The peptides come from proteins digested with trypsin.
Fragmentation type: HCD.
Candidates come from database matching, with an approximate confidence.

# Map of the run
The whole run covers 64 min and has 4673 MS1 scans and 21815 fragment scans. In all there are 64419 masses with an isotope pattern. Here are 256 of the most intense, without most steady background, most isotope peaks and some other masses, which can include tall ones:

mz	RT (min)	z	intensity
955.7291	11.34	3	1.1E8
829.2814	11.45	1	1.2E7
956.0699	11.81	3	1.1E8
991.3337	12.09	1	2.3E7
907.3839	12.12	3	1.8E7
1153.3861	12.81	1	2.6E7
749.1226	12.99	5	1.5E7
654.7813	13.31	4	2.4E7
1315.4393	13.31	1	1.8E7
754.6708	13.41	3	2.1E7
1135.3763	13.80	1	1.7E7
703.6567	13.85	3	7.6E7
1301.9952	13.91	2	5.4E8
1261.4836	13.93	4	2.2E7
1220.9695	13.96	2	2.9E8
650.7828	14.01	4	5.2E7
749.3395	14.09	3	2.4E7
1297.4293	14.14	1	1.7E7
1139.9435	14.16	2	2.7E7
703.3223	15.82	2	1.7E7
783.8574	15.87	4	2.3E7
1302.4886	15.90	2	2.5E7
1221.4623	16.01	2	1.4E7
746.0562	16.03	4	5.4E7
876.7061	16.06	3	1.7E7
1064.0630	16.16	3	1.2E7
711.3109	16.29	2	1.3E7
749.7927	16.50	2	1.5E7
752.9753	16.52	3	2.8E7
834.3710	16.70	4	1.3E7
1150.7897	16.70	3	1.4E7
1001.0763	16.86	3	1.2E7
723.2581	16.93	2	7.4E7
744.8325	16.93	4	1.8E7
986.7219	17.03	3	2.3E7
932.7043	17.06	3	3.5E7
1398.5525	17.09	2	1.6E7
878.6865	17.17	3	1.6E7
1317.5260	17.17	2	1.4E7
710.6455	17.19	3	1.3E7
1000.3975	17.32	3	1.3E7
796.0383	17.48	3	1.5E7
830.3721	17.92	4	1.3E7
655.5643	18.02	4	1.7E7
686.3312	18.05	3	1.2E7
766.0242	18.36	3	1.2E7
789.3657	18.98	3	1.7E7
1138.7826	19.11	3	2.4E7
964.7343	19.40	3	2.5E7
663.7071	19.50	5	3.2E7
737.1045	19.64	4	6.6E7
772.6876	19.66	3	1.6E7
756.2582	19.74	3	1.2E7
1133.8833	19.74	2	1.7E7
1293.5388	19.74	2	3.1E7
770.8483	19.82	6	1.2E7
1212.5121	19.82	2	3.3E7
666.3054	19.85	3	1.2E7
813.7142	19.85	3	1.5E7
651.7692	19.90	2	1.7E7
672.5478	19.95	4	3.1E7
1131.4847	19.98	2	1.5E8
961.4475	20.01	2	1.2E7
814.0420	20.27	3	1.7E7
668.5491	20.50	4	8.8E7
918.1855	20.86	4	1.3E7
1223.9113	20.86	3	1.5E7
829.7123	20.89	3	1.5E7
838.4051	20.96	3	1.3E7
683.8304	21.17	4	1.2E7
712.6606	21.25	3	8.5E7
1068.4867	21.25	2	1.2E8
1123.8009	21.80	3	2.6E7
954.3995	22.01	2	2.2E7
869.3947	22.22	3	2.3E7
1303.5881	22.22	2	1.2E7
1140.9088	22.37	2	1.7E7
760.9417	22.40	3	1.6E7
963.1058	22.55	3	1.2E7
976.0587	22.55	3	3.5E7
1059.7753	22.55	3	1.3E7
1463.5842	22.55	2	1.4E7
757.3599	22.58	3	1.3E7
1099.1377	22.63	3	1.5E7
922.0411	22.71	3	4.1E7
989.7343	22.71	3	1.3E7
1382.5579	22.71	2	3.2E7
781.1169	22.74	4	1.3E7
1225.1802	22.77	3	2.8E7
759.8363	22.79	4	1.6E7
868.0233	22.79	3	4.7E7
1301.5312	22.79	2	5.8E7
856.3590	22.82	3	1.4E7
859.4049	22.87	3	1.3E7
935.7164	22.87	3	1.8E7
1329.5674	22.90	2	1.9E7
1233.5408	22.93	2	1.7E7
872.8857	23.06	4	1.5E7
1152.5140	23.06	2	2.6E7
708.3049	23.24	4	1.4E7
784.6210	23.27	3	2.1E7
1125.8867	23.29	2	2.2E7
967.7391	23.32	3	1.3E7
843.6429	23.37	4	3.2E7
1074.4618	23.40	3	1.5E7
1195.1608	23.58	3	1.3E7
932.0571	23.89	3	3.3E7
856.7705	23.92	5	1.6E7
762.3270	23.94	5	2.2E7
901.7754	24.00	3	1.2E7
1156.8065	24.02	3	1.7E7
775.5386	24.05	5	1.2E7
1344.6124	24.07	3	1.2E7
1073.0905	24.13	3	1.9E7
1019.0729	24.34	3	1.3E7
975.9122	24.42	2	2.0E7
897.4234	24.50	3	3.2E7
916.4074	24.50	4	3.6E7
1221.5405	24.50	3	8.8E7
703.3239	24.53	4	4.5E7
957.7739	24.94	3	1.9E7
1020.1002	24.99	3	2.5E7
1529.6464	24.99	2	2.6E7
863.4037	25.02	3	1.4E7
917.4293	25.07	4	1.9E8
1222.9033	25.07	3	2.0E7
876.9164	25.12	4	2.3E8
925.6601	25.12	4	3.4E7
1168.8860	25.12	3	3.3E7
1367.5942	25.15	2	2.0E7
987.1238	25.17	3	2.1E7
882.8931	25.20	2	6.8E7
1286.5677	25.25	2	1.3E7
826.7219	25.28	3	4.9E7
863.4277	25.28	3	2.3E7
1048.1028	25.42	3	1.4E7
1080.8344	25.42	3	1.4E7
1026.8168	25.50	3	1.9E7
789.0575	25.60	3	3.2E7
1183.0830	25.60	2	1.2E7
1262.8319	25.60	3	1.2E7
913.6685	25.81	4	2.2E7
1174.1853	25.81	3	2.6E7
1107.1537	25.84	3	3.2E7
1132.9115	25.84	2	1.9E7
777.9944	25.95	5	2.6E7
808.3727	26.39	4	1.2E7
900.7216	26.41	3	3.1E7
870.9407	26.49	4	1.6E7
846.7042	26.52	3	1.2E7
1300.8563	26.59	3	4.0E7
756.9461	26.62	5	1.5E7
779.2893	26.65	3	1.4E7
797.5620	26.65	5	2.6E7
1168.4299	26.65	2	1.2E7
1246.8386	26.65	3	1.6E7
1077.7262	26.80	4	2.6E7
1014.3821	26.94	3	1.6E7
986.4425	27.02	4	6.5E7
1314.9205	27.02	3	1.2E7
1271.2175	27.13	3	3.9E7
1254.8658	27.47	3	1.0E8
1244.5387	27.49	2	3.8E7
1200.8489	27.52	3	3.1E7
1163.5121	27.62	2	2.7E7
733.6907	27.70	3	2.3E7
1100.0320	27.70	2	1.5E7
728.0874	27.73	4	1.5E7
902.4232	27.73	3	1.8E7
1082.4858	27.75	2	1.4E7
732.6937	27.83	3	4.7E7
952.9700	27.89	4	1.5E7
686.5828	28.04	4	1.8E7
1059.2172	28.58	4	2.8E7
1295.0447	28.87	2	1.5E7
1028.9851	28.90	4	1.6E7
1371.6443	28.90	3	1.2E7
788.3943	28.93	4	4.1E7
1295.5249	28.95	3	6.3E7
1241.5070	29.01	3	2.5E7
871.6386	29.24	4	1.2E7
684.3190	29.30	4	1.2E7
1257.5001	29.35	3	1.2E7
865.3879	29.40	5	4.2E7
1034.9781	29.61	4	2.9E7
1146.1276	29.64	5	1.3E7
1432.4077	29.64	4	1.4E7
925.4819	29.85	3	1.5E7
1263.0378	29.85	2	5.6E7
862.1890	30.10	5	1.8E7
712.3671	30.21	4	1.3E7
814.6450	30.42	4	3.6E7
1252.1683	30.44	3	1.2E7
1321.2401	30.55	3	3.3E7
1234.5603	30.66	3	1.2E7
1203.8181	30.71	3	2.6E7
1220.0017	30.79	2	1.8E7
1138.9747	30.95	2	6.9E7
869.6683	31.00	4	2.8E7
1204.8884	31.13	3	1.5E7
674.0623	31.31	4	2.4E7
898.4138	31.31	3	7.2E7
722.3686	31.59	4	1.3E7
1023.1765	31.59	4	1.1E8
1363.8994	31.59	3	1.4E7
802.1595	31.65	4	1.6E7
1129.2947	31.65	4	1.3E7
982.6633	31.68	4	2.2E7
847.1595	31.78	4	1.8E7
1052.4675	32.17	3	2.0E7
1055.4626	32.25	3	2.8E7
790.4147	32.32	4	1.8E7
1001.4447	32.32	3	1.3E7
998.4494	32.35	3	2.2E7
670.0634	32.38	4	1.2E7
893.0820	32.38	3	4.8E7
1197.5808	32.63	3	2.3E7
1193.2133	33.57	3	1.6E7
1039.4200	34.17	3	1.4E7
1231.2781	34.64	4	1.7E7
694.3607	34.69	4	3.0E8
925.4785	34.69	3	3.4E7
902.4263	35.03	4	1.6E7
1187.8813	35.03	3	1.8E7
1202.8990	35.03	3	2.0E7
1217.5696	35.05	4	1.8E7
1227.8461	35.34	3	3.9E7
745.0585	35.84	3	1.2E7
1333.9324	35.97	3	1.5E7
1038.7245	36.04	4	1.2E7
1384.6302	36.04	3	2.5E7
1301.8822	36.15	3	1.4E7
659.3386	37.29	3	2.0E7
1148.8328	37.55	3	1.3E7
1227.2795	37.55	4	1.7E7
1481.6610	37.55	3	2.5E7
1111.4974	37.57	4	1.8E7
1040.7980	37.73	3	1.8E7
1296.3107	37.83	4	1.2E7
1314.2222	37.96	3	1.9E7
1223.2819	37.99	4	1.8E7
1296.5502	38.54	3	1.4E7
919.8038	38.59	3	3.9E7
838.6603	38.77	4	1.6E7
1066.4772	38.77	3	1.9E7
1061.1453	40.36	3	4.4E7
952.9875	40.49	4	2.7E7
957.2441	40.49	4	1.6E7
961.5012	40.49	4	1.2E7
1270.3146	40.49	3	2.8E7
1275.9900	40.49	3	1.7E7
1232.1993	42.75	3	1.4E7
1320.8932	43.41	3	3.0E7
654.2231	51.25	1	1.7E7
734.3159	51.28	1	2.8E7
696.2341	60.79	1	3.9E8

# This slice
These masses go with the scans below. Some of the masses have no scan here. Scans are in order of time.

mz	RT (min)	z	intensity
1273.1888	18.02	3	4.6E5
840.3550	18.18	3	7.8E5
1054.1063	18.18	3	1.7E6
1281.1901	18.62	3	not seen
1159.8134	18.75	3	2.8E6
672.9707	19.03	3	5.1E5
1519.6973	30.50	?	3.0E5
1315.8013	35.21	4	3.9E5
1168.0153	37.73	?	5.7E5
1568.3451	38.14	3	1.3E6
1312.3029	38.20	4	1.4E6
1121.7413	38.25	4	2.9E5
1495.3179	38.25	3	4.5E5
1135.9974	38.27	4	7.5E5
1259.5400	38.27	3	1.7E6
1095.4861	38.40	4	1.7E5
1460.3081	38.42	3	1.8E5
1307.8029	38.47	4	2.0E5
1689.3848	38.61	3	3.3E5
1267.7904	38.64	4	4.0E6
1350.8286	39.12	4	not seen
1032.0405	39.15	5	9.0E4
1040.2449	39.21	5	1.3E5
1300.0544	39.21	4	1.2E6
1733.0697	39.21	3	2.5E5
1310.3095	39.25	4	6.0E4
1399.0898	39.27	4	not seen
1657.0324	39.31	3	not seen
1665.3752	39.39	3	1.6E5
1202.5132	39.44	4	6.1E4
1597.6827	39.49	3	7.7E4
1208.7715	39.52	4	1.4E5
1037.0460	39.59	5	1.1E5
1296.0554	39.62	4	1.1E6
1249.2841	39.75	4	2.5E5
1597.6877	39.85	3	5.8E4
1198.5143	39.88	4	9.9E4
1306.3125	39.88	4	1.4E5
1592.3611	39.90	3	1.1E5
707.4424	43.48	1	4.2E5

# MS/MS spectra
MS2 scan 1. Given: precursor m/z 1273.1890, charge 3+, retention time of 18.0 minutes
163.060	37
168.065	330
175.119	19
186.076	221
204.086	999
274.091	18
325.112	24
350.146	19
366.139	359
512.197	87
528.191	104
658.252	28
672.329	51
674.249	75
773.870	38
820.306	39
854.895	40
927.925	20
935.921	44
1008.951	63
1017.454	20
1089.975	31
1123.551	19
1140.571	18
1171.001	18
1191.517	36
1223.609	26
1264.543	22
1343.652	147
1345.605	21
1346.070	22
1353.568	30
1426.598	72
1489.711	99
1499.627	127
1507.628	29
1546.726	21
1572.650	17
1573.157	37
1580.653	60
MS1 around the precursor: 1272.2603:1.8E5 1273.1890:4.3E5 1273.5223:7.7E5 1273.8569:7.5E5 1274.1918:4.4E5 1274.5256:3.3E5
Hits: no confident match

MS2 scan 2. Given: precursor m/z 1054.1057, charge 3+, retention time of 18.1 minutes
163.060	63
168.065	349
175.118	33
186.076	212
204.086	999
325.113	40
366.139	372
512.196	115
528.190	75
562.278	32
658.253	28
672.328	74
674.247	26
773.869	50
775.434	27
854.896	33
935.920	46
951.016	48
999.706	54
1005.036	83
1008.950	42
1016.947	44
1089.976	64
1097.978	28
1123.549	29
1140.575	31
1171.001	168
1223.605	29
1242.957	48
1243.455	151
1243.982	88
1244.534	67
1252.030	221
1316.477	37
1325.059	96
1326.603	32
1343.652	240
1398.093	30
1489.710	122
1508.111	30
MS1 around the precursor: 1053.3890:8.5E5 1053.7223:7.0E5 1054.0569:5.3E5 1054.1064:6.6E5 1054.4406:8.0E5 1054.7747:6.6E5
Hits:
#1 NNHTASILDR with an N-glycan of about 2020 Da, composition not settled (confidence 0.90)
Marked peaks:
168.065  ox HexNAc-2H2O
175.118  y1
186.076  ox HexNAc-H2O
204.086  ox HexNAc
366.139  ox HexHexNAc
512.196  ox HexHexNAcFuc
528.190  ox Hex2HexNAc
672.328  Y1^2+
773.869  Y2^2+
775.434  y7
854.896  Y3^2+
935.920  Y4^2+
1016.947  Y5^2+
1140.575  Y0
1343.652  Y1
1489.710  Y1+Fuc

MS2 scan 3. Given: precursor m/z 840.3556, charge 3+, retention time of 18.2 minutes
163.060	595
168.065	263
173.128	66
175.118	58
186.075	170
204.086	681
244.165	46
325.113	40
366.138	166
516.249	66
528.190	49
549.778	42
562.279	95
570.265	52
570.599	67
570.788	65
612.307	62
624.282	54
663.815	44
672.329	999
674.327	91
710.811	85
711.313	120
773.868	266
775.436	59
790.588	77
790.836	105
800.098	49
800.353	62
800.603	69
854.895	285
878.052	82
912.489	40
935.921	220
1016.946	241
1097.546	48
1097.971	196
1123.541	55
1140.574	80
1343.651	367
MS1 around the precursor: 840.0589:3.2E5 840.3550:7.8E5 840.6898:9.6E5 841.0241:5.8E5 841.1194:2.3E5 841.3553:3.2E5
Hits:
#1 NN[Glycan:HexNAc2Hex6]HTASILDR (confidence 0.90)
Marked peaks:
168.065  ox HexNAc-2H2O
175.118  y1
186.075  ox HexNAc-H2O
204.086  ox HexNAc
366.138  ox HexHexNAc
516.249  Y2^3+
528.190  ox Hex2HexNAc
570.265  Y3^3+
570.599  Y3^3+ 13C
570.788  Y0^2+
624.282  Y4^3+
672.329  Y1^2+
773.868  Y2^2+
775.436  y7
854.895  Y3^2+
912.489  y8
935.921  Y4^2+
1016.946  Y5^2+
1140.574  Y0
1343.651  Y1

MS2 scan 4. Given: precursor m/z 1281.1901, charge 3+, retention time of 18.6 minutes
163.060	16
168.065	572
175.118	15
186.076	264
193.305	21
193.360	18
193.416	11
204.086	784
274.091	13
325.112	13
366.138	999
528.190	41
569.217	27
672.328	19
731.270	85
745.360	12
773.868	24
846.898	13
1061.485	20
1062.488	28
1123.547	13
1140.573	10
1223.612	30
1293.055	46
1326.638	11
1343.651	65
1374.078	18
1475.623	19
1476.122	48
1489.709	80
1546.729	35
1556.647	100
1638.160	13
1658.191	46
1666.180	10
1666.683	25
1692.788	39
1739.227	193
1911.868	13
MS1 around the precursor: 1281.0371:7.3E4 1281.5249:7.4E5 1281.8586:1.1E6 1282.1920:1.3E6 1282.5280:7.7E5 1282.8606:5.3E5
Hits: no peptide assigned

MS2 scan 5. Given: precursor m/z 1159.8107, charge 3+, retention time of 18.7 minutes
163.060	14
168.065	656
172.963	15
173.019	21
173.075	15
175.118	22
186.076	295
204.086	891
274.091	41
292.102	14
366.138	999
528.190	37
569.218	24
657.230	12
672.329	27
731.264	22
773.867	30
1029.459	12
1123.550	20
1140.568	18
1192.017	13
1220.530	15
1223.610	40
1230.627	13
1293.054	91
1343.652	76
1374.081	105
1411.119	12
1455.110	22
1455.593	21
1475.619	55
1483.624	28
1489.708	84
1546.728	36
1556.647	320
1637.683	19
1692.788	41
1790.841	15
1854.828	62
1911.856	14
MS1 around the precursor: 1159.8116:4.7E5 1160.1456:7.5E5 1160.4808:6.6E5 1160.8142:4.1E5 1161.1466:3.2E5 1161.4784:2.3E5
Hits: no confident match

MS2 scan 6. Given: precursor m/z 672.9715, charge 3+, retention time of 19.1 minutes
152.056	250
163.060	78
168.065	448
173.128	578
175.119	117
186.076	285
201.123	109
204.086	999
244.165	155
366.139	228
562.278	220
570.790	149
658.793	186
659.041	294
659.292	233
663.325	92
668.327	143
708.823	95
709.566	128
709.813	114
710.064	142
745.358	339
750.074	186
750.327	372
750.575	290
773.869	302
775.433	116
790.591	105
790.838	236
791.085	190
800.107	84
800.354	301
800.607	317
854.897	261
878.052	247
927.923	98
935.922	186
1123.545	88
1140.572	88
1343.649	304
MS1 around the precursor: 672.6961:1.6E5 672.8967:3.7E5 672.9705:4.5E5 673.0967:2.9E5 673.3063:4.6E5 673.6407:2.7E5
Hits:
#1 NN[Glycan:HexNAc2Hex2Fuc1]HTASILDR (confidence 0.90)
Marked peaks:
168.065  ox HexNAc-2H2O
173.128  SI-28 internal
175.119  y1
186.076  ox HexNAc-H2O
201.123  SI internal
204.086  ox HexNAc
366.139  ox HexHexNAc
570.790  Y0^2+
745.358  Y1+Fuc^2+
773.869  Y2^2+
775.433  y7
854.897  Y3^2+
935.922  Y4^2+
1140.572  Y0
1343.649  Y1

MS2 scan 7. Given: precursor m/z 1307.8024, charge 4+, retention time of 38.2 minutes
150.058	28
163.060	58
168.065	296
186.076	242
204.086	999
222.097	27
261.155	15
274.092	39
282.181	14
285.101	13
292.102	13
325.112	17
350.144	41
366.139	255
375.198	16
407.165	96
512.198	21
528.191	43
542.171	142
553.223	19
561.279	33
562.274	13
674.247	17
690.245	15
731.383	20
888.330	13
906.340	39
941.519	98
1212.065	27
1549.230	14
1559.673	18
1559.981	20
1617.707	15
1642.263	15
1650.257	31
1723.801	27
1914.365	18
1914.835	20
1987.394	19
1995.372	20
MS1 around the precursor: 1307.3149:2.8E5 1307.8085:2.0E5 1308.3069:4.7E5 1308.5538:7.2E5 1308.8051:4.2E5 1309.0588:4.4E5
Hits: no reliable match

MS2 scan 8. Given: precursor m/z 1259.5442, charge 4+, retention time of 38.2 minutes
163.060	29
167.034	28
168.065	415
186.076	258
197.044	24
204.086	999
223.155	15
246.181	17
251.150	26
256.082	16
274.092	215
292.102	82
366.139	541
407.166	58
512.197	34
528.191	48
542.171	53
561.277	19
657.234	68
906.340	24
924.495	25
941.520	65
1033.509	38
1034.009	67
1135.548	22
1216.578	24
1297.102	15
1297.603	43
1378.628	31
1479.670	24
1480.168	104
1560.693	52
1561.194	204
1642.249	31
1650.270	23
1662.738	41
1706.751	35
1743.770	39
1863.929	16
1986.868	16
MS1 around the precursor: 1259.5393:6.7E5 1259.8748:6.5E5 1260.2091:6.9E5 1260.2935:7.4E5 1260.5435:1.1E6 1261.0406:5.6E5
Hits: unassigned

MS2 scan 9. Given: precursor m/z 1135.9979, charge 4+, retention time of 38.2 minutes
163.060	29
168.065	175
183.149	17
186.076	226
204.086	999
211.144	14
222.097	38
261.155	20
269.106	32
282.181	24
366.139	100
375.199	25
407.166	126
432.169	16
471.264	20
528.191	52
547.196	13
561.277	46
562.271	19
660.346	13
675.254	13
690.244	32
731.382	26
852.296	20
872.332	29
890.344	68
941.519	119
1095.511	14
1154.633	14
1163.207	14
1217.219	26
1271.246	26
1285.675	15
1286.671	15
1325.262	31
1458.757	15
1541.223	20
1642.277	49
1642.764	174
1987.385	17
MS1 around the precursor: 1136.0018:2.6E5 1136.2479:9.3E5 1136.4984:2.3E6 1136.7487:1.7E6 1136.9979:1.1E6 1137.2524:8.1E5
Hits: no reliable match

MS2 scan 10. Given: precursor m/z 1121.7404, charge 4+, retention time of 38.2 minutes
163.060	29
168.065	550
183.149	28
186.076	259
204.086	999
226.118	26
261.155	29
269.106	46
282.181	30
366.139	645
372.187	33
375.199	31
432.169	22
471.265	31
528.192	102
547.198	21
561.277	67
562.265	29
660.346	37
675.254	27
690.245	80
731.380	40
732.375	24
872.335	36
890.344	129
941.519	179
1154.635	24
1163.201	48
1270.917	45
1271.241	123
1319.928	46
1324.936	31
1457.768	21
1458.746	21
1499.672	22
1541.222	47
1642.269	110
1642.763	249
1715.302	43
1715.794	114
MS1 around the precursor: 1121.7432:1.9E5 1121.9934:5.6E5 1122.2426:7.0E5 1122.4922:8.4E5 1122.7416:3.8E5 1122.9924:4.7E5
Hits:
#1 MHYDQSQPPYYN[Glycan:HexNAc3Hex4Fuc1]VTAMNVPIAVWNGGK (confidence 0.90)
Marked peaks:
168.065  ox HexNAc-2H2O
186.076  ox HexNAc-H2O
204.086  ox HexNAc
226.118  QP internal
261.155  y3
269.106  b2
282.181  PIA internal
366.139  ox HexHexNAc
375.199  y4
432.169  b3
471.265  y9^2+
528.192  ox Hex2HexNAc
547.198  b4
561.277  y5
660.346  y6
675.254  b5
731.380  y7
872.335  b7-18
890.344  b7
941.519  y9
1154.635  y11
1270.917  Y4^3+
1271.241  Y4^3+ 13C
1457.768  y14
1642.269  Y1^2+
1642.763  Y1^2+ 13C
1715.302  Y1+Fuc^2+
1715.794  Y1+Fuc^2+ 13C

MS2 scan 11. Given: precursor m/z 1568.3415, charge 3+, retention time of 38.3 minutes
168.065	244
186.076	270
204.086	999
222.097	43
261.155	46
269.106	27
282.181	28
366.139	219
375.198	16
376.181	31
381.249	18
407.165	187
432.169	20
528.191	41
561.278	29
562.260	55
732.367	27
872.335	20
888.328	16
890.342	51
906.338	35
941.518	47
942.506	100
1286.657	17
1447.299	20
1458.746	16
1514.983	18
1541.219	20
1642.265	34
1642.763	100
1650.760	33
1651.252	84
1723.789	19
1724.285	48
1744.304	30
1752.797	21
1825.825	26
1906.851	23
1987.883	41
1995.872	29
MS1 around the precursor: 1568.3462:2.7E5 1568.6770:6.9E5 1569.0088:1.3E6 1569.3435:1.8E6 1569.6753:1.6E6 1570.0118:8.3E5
Hits: none found

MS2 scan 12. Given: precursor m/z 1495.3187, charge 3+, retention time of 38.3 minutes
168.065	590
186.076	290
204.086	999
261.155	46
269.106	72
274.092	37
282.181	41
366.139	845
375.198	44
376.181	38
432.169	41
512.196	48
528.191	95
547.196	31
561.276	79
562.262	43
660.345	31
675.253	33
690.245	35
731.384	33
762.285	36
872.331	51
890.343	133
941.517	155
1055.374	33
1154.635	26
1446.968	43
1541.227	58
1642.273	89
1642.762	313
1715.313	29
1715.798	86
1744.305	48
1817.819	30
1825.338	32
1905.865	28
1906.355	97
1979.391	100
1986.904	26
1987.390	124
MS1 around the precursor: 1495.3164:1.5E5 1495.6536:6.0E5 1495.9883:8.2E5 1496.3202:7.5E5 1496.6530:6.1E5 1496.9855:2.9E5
Hits:
#1 MHYDQSQPPYYNVTAMNVPIAVWNGGK, glycosylated (about 1404 Da of glycan, composition uncertain) (confidence 0.90)
Marked peaks:
168.065  ox HexNAc-2H2O
186.076  ox HexNAc-H2O
204.086  ox HexNAc
261.155  y3
269.106  b2
282.181  PIA internal
366.139  ox HexHexNAc
375.198  y4
432.169  b3
512.196  ox HexHexNAcFuc
528.191  ox Hex2HexNAc
547.196  b4
561.276  y5
660.345  y6
675.253  b5
731.384  y7
762.285  b6
872.331  b7-18
890.343  b7
941.517  y9
1154.635  y11
1642.273  Y1^2+
1642.762  Y1^2+ 13C
1905.865  Y4^2+
1906.355  Y4^2+ 13C

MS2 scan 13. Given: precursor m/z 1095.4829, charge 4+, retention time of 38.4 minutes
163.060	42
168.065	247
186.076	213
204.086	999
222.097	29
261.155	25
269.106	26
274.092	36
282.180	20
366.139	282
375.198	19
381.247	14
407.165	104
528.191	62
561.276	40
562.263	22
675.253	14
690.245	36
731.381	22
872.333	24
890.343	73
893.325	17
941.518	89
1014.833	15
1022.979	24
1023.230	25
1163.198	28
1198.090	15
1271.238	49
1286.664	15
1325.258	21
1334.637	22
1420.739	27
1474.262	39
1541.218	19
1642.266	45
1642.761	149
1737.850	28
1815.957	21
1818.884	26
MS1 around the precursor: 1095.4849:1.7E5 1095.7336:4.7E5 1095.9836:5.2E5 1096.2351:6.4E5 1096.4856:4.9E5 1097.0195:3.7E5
Hits: not identified

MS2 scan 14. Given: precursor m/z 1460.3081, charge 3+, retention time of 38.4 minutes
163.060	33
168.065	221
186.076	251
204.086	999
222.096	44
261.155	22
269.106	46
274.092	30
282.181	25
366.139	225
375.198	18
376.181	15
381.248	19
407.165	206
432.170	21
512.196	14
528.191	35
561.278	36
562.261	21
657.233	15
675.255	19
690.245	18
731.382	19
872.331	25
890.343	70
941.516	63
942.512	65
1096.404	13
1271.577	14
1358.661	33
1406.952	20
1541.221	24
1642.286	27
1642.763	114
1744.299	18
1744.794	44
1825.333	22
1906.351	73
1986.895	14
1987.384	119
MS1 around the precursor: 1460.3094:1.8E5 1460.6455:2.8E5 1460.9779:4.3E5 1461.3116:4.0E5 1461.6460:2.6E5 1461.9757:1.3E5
Hits: no peptide assigned

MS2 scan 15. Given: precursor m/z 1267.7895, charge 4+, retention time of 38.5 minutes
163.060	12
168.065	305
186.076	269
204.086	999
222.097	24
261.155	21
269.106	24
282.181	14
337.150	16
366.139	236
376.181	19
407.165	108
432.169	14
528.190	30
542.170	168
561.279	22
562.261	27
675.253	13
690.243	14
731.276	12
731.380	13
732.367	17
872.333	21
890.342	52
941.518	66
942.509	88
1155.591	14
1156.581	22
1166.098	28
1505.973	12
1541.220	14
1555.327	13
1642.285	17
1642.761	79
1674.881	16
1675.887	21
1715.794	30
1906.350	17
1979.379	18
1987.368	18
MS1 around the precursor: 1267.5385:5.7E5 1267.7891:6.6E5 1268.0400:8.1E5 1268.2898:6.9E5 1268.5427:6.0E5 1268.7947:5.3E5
Hits: unassigned

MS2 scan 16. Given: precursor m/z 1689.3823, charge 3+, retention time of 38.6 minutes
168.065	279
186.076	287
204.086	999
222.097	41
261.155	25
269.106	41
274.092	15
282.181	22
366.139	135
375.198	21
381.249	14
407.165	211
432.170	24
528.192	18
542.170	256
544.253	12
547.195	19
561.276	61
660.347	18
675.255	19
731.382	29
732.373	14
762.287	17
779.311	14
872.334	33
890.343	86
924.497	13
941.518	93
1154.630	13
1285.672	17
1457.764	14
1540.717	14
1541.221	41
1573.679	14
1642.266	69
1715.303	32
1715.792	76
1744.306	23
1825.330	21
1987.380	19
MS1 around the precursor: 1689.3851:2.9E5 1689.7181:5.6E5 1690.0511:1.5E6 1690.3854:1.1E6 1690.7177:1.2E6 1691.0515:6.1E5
Hits:
#1 MHYDQSQPPYYNVTAMNVPIAVWNGGK carrying about 1986 Da of N-glycan of unsettled composition (confidence 0.90)
Marked peaks:
168.065  ox HexNAc-2H2O
186.076  ox HexNAc-H2O
204.086  ox HexNAc
261.155  y3
269.106  b2
274.092  ox NeuAc-H2O
282.181  PIA internal
366.139  ox HexHexNAc
375.198  y4
381.249  VPIA internal
432.170  b3
528.192  ox Hex2HexNAc
544.253  y5-17
547.195  b4
561.276  y5
660.347  y6
675.255  b5
731.382  y7
762.287  b6
872.334  b7-18
890.343  b7
924.497  y9-17
941.518  y9
1154.630  y11
1285.672  y12
1457.764  y14
1540.717  Y0^2+
1541.221  Y0^2+ 13C
1642.266  Y1^2+
1715.303  Y1+Fuc^2+
1715.792  Y1+Fuc^2+ 13C

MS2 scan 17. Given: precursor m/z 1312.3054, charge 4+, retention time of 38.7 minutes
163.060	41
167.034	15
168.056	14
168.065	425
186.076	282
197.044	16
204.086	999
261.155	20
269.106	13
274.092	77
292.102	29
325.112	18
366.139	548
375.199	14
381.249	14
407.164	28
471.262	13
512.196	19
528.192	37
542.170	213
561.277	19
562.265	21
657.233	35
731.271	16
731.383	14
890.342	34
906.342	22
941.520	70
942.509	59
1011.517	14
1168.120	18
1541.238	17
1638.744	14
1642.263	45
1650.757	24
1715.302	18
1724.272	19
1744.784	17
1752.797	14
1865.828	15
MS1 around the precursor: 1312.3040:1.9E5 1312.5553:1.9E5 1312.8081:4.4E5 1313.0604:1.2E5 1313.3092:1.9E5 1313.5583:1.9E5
Hits:
#1 MHYDQSQPPYYNVTAMNVPIAVWNGGK with an N-glycan of about 2165 Da, composition not settled, taking the precursor as the M+1 isotope peak (confidence 0.90)
Marked peaks:
168.065  ox HexNAc-2H2O
186.076  ox HexNAc-H2O
204.086  ox HexNAc
261.155  y3
269.106  b2
274.092  ox NeuAc-H2O
292.102  ox NeuAc
366.139  ox HexHexNAc
375.199  y4
381.249  VPIA internal
471.262  y9^2+
512.196  ox HexHexNAcFuc
528.192  ox Hex2HexNAc
561.277  y5
657.233  ox HexHexNAcNeuAc
731.383  y7
890.342  b7
941.520  y9
1642.263  Y1^2+
1715.302  Y1+Fuc^2+

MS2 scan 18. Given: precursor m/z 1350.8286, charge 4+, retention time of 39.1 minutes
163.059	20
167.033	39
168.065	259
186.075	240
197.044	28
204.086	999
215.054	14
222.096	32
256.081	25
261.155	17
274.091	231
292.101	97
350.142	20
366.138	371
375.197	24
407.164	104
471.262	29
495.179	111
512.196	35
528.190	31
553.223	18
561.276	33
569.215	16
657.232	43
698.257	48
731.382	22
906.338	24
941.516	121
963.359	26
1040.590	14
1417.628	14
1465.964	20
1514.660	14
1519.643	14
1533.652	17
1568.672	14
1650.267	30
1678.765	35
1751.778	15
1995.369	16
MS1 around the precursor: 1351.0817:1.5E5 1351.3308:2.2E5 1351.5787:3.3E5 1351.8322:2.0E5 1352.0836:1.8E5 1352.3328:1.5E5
Hits: not identified

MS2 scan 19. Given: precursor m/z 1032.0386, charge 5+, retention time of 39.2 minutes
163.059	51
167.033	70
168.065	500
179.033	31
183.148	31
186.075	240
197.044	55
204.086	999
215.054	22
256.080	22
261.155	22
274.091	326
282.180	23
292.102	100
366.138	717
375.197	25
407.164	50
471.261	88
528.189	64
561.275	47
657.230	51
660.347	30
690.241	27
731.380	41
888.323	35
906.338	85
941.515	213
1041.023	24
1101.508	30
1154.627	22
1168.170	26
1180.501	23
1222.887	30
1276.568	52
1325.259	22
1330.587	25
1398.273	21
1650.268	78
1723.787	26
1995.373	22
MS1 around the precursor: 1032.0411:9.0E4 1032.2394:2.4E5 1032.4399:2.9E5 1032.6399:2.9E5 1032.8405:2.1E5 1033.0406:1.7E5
Hits: none found

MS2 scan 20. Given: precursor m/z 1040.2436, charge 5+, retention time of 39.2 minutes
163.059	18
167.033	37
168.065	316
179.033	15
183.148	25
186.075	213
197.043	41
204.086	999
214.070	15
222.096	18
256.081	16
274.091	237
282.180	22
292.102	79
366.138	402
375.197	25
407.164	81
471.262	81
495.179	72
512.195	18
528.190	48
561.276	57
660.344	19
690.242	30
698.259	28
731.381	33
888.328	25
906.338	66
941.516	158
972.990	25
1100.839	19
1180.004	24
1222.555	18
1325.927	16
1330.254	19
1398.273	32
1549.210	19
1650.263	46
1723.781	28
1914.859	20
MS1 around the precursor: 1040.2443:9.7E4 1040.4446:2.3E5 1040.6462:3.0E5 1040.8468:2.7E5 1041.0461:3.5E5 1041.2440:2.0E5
Hits:
#1 M[Oxidation]HYDQSQPPYYN[Glycan:HexNAc5Hex4Fuc1NeuAc1]VTAMNVPIAVWNGGK (confidence 0.90)
Marked peaks:
168.065  ox HexNAc-2H2O
186.075  ox HexNAc-H2O
204.086  ox HexNAc
274.091  ox NeuAc-H2O
282.180  PIA internal
292.102  ox NeuAc
366.138  ox HexHexNAc
375.197  y4
471.262  y9^2+
512.195  ox HexHexNAcFuc
528.190  ox Hex2HexNAc
561.276  y5
660.344  y6
731.381  y7
888.328  b7-18
906.338  b7
941.516  y9
1330.254  Y5^3+
1650.263  Y1^2+

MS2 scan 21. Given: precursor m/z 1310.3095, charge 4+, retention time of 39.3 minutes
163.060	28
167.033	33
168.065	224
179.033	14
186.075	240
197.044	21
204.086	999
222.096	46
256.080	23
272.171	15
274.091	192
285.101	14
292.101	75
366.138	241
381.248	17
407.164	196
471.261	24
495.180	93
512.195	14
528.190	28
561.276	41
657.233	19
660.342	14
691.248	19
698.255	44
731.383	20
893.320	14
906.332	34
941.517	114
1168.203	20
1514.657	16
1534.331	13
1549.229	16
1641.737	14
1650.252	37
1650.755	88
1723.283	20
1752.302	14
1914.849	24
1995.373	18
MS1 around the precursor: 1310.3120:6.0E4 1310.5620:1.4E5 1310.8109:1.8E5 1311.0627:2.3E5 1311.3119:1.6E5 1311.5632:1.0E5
Hits:
#1 M[Oxidation]HYDQSQPPYYN[Glycan:HexNAc6Hex3Fuc1NeuAc1]VTAMNVPIAVWNGGK (confidence 0.90)
Marked peaks:
168.065  ox HexNAc-2H2O
186.075  ox HexNAc-H2O
204.086  ox HexNAc
274.091  ox NeuAc-H2O
285.101  b2
292.101  ox NeuAc
366.138  ox HexHexNAc
381.248  VPIA internal
471.261  y9^2+
512.195  ox HexHexNAcFuc
528.190  ox Hex2HexNAc
561.276  y5
657.233  ox HexHexNAcNeuAc
660.342  y6
691.248  b5
731.383  y7
906.332  b7
941.517  y9
1168.203  Y2^3+
1650.252  Y1^2+
1650.755  Y1^2+ 13C
1723.283  Y1+Fuc^2+

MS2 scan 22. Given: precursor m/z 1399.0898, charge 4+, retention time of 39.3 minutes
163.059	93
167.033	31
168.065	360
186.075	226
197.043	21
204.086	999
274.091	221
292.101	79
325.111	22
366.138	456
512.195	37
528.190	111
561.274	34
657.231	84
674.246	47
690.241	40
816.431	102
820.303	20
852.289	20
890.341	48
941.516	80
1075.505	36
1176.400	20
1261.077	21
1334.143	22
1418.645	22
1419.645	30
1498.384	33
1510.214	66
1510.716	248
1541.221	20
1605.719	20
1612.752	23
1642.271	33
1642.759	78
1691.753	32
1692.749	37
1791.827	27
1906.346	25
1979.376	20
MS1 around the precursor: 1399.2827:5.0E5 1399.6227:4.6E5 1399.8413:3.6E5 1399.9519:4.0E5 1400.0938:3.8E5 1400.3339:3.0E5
Hits: unassigned

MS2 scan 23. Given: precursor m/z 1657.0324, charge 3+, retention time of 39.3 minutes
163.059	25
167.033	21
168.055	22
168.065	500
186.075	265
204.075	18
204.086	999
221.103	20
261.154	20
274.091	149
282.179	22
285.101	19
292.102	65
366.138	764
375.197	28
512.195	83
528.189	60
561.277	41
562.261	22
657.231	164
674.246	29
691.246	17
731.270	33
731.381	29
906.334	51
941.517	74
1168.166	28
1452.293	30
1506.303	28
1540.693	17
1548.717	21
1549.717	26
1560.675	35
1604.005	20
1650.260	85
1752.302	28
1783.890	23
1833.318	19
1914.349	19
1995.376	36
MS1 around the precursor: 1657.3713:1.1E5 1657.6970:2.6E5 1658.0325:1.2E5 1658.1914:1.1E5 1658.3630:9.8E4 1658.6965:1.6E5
Hits:
#1 M[Oxidation]HYDQSQPPYYNVTAMNVPIAVWNGGK, glycosylated (about 1873 Da of glycan, composition uncertain) (confidence 0.90)
Marked peaks:
168.065  ox HexNAc-2H2O
186.075  ox HexNAc-H2O
204.086  ox HexNAc
221.103  b2-64
261.154  y3
274.091  ox NeuAc-H2O
282.179  PIA internal
285.101  b2
292.102  ox NeuAc
366.138  ox HexHexNAc
375.197  y4
528.189  ox Hex2HexNAc
561.277  y5
657.231  ox HexHexNAcNeuAc
691.246  b5
731.381  y7
906.334  b7
941.517  y9
1548.717  Y0^2+
1650.260  Y1^2+

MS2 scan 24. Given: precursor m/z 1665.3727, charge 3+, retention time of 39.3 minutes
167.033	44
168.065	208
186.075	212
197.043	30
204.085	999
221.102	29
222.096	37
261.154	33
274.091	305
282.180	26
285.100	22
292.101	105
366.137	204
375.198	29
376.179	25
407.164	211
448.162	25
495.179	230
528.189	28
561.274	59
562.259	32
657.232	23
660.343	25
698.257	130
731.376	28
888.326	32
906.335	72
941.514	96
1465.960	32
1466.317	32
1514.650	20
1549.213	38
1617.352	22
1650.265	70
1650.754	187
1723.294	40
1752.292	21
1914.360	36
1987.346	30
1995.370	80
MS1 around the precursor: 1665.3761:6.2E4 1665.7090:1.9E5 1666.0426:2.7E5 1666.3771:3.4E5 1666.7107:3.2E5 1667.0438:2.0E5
Hits: unassigned

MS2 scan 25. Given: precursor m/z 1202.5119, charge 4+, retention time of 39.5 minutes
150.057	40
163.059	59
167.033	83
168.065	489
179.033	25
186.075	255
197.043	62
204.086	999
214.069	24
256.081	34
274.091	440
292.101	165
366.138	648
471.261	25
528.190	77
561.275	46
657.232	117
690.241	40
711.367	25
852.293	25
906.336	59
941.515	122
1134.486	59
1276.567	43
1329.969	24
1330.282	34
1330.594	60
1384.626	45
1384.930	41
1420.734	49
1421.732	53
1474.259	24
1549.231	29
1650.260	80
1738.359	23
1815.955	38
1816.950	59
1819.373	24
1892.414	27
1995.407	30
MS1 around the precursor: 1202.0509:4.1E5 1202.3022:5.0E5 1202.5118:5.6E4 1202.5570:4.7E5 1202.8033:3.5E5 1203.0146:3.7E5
Hits: unidentified

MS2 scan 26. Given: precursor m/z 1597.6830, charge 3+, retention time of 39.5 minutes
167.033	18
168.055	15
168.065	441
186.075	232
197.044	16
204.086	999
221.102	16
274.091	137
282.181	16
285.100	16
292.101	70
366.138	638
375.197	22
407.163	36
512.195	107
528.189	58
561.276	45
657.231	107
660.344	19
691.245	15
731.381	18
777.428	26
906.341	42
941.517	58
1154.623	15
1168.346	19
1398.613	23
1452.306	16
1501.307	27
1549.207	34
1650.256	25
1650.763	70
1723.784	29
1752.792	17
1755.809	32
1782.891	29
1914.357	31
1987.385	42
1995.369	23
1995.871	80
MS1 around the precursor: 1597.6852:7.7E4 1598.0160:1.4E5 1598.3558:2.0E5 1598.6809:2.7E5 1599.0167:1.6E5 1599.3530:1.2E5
Hits: no peptide assigned

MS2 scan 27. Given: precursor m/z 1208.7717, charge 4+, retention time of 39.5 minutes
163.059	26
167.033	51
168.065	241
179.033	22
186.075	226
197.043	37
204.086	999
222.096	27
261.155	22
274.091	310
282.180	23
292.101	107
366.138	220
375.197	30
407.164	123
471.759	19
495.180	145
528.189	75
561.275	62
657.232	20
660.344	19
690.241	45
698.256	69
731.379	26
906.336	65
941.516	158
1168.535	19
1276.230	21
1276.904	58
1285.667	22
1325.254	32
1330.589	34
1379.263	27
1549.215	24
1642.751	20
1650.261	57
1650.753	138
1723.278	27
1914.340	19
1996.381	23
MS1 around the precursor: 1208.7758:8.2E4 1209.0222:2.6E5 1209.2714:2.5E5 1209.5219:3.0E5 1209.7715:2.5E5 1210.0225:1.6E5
Hits:
#1 M[Oxidation]HYDQSQPPYYN[Glycan:HexNAc4Hex3Fuc1NeuAc1]VTAMNVPIAVWNGGK (confidence 0.90)
Marked peaks:
168.065  ox HexNAc-2H2O
186.075  ox HexNAc-H2O
204.086  ox HexNAc
261.155  y3
274.091  ox NeuAc-H2O
282.180  PIA internal
292.101  ox NeuAc
366.138  ox HexHexNAc
375.197  y4
528.189  ox Hex2HexNAc
561.275  y5
657.232  ox HexHexNAcNeuAc
660.344  y6
731.379  y7
906.336  b7
941.516  y9
1276.230  Y4^3+
1285.667  y12
1650.261  Y1^2+
1650.753  Y1^2+ 13C
1723.278  Y1+Fuc^2+

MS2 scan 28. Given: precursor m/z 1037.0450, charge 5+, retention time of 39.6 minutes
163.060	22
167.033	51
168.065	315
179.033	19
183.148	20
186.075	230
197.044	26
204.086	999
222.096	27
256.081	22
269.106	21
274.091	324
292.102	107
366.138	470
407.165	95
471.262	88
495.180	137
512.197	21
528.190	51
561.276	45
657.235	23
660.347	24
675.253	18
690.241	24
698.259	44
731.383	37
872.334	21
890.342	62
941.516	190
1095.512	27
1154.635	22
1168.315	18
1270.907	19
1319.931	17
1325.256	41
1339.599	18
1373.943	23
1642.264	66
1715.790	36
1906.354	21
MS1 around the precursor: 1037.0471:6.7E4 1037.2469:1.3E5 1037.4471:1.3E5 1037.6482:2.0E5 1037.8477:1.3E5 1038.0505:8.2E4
Hits:
#1 MHYDQSQPPYYN[Glycan:HexNAc5Hex4Fuc1NeuAc1]VTAMNVPIAVWNGGK (confidence 0.90)
Marked peaks:
168.065  ox HexNAc-2H2O
186.075  ox HexNAc-H2O
204.086  ox HexNAc
269.106  b2
274.091  ox NeuAc-H2O
292.102  ox NeuAc
366.138  ox HexHexNAc
471.262  y9^2+
512.197  ox HexHexNAcFuc
528.190  ox Hex2HexNAc
561.276  y5
657.235  ox HexHexNAcNeuAc
660.347  y6
675.253  b5
731.383  y7
872.334  b7-18
890.342  b7
941.516  y9
1154.635  y11
1270.907  Y4^3+
1642.264  Y1^2+

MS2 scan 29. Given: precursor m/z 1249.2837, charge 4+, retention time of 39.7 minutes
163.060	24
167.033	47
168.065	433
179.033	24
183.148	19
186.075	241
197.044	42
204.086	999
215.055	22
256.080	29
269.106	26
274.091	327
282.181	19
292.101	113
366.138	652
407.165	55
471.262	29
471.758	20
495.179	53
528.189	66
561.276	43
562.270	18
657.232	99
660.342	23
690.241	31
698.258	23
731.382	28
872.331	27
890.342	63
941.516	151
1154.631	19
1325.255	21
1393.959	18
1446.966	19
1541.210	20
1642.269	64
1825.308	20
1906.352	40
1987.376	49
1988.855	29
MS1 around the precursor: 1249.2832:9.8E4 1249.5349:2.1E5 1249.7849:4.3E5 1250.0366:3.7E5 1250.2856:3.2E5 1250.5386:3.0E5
Hits: unknown

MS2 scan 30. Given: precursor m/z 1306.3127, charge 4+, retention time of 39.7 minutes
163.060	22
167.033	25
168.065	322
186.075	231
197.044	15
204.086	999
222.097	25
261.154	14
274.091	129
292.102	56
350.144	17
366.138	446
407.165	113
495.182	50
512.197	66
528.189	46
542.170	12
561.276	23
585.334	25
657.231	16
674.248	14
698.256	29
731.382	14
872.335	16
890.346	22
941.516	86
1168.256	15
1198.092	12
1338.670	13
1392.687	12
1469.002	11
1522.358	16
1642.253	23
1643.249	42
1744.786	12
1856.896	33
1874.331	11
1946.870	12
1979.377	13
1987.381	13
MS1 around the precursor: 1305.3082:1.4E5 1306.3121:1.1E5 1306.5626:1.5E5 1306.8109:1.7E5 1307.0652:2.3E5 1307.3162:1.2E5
Hits: not identified

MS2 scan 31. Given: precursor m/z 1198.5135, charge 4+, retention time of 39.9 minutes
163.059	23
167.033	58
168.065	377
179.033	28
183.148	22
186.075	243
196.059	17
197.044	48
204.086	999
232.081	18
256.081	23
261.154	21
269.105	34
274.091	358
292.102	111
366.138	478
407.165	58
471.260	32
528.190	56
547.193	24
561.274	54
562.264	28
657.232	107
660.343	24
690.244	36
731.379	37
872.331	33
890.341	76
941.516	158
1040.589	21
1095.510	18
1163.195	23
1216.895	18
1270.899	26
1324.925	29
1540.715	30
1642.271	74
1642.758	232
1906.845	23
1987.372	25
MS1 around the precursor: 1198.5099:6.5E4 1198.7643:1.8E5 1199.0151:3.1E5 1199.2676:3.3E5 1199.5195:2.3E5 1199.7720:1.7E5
Hits:
#1 MHYDQSQPPYYNVTAMNVPIAVWNGGK with an N-glycan of about 1711 Da, composition not settled (confidence 0.90)
Marked peaks:
168.065  ox HexNAc-2H2O
186.075  ox HexNAc-H2O
204.086  ox HexNAc
261.154  y3
269.105  b2
274.091  ox NeuAc-H2O
292.102  ox NeuAc
366.138  ox HexHexNAc
471.260  y9^2+
528.190  ox Hex2HexNAc
547.193  b4
561.274  y5
657.232  ox HexHexNAcNeuAc
660.343  y6
731.379  y7
872.331  b7-18
890.341  b7
941.516  y9
1040.589  y10
1270.899  Y4^3+
1324.925  Y5^3+
1540.715  Y0^2+

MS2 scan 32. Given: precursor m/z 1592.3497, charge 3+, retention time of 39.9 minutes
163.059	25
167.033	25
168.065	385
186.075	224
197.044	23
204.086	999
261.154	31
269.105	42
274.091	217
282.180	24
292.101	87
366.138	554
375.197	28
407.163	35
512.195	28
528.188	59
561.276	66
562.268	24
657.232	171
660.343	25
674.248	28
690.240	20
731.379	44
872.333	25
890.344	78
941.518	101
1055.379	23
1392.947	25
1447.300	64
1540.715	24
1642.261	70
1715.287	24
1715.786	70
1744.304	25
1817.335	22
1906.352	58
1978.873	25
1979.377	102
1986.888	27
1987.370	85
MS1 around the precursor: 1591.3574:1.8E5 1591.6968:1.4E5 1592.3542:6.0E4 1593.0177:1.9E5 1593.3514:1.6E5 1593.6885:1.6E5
Hits:
#1 MHYDQSQPPYYN[Glycan:HexNAc3Hex4Fuc1NeuAc1]VTAMNVPIAVWNGGK (confidence 0.90)
Marked peaks:
168.065  ox HexNAc-2H2O
186.075  ox HexNAc-H2O
204.086  ox HexNAc
261.154  y3
269.105  b2
274.091  ox NeuAc-H2O
282.180  PIA internal
292.101  ox NeuAc
366.138  ox HexHexNAc
375.197  y4
512.195  ox HexHexNAcFuc
528.188  ox Hex2HexNAc
561.276  y5
657.232  ox HexHexNAcNeuAc
660.343  y6
731.379  y7
872.333  b7-18
890.344  b7
941.518  y9
1540.715  Y0^2+
1642.261  Y1^2+
1715.287  Y1+Fuc^2+
1715.786  Y1+Fuc^2+ 13C
1986.888  Y5^2+

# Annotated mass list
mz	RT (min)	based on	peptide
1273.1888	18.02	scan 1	not assigned
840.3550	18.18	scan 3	NN[Glycan:HexNAc2Hex6]HTASILDR
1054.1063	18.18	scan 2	NNHTASILDR, glycosylated (about 2020 Da of glycan, composition uncertain)
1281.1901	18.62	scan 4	not assigned
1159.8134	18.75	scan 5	not assigned
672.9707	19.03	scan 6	NN[Glycan:HexNAc2Hex2Fuc1]HTASILDR
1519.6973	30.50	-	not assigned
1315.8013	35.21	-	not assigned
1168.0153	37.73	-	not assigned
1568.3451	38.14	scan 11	not assigned
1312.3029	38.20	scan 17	MHYDQSQPPYYNVTAMNVPIAVWNGGK with an N-glycan of about 2165 Da, composition not settled, taking the precursor as the M+1 isotope peak
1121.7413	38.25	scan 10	MHYDQSQPPYYN[Glycan:HexNAc3Hex4Fuc1]VTAMNVPIAVWNGGK
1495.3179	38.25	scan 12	MHYDQSQPPYYNVTAMNVPIAVWNGGK with an N-glycan of about 1404 Da, composition not settled
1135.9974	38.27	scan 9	not assigned
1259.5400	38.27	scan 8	not assigned
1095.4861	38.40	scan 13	not assigned
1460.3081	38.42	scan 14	not assigned
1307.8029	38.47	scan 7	not assigned
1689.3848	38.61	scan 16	MHYDQSQPPYYNVTAMNVPIAVWNGGK carrying about 1986 Da of N-glycan of unsettled composition
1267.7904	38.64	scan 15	not assigned
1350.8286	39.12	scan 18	not assigned
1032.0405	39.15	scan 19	not assigned
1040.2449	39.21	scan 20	M[Oxidation]HYDQSQPPYYN[Glycan:HexNAc5Hex4Fuc1NeuAc1]VTAMNVPIAVWNGGK
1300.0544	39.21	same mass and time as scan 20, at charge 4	M[Oxidation]HYDQSQPPYYN[Glycan:HexNAc5Hex4Fuc1NeuAc1]VTAMNVPIAVWNGGK
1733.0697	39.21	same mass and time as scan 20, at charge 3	M[Oxidation]HYDQSQPPYYN[Glycan:HexNAc5Hex4Fuc1NeuAc1]VTAMNVPIAVWNGGK
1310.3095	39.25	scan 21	M[Oxidation]HYDQSQPPYYN[Glycan:HexNAc6Hex3Fuc1NeuAc1]VTAMNVPIAVWNGGK
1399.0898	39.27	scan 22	not assigned
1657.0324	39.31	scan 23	M[Oxidation]HYDQSQPPYYNVTAMNVPIAVWNGGK with an N-glycan of about 1873 Da, composition not settled
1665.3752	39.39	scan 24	not assigned
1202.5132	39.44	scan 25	not assigned
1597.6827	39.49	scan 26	not assigned
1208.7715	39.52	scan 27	M[Oxidation]HYDQSQPPYYN[Glycan:HexNAc4Hex3Fuc1NeuAc1]VTAMNVPIAVWNGGK
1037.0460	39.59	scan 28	MHYDQSQPPYYN[Glycan:HexNAc5Hex4Fuc1NeuAc1]VTAMNVPIAVWNGGK
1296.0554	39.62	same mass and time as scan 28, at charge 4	MHYDQSQPPYYN[Glycan:HexNAc5Hex4Fuc1NeuAc1]VTAMNVPIAVWNGGK
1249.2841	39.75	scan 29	not assigned
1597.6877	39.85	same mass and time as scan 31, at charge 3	MHYDQSQPPYYNVTAMNVPIAVWNGGK, glycosylated (about 1711 Da of glycan, composition uncertain)
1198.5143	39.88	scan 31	MHYDQSQPPYYNVTAMNVPIAVWNGGK with an N-glycan of about 1711 Da, composition not settled
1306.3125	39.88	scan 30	not assigned
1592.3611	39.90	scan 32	MHYDQSQPPYYN[Glycan:HexNAc3Hex4Fuc1NeuAc1]VTAMNVPIAVWNGGK
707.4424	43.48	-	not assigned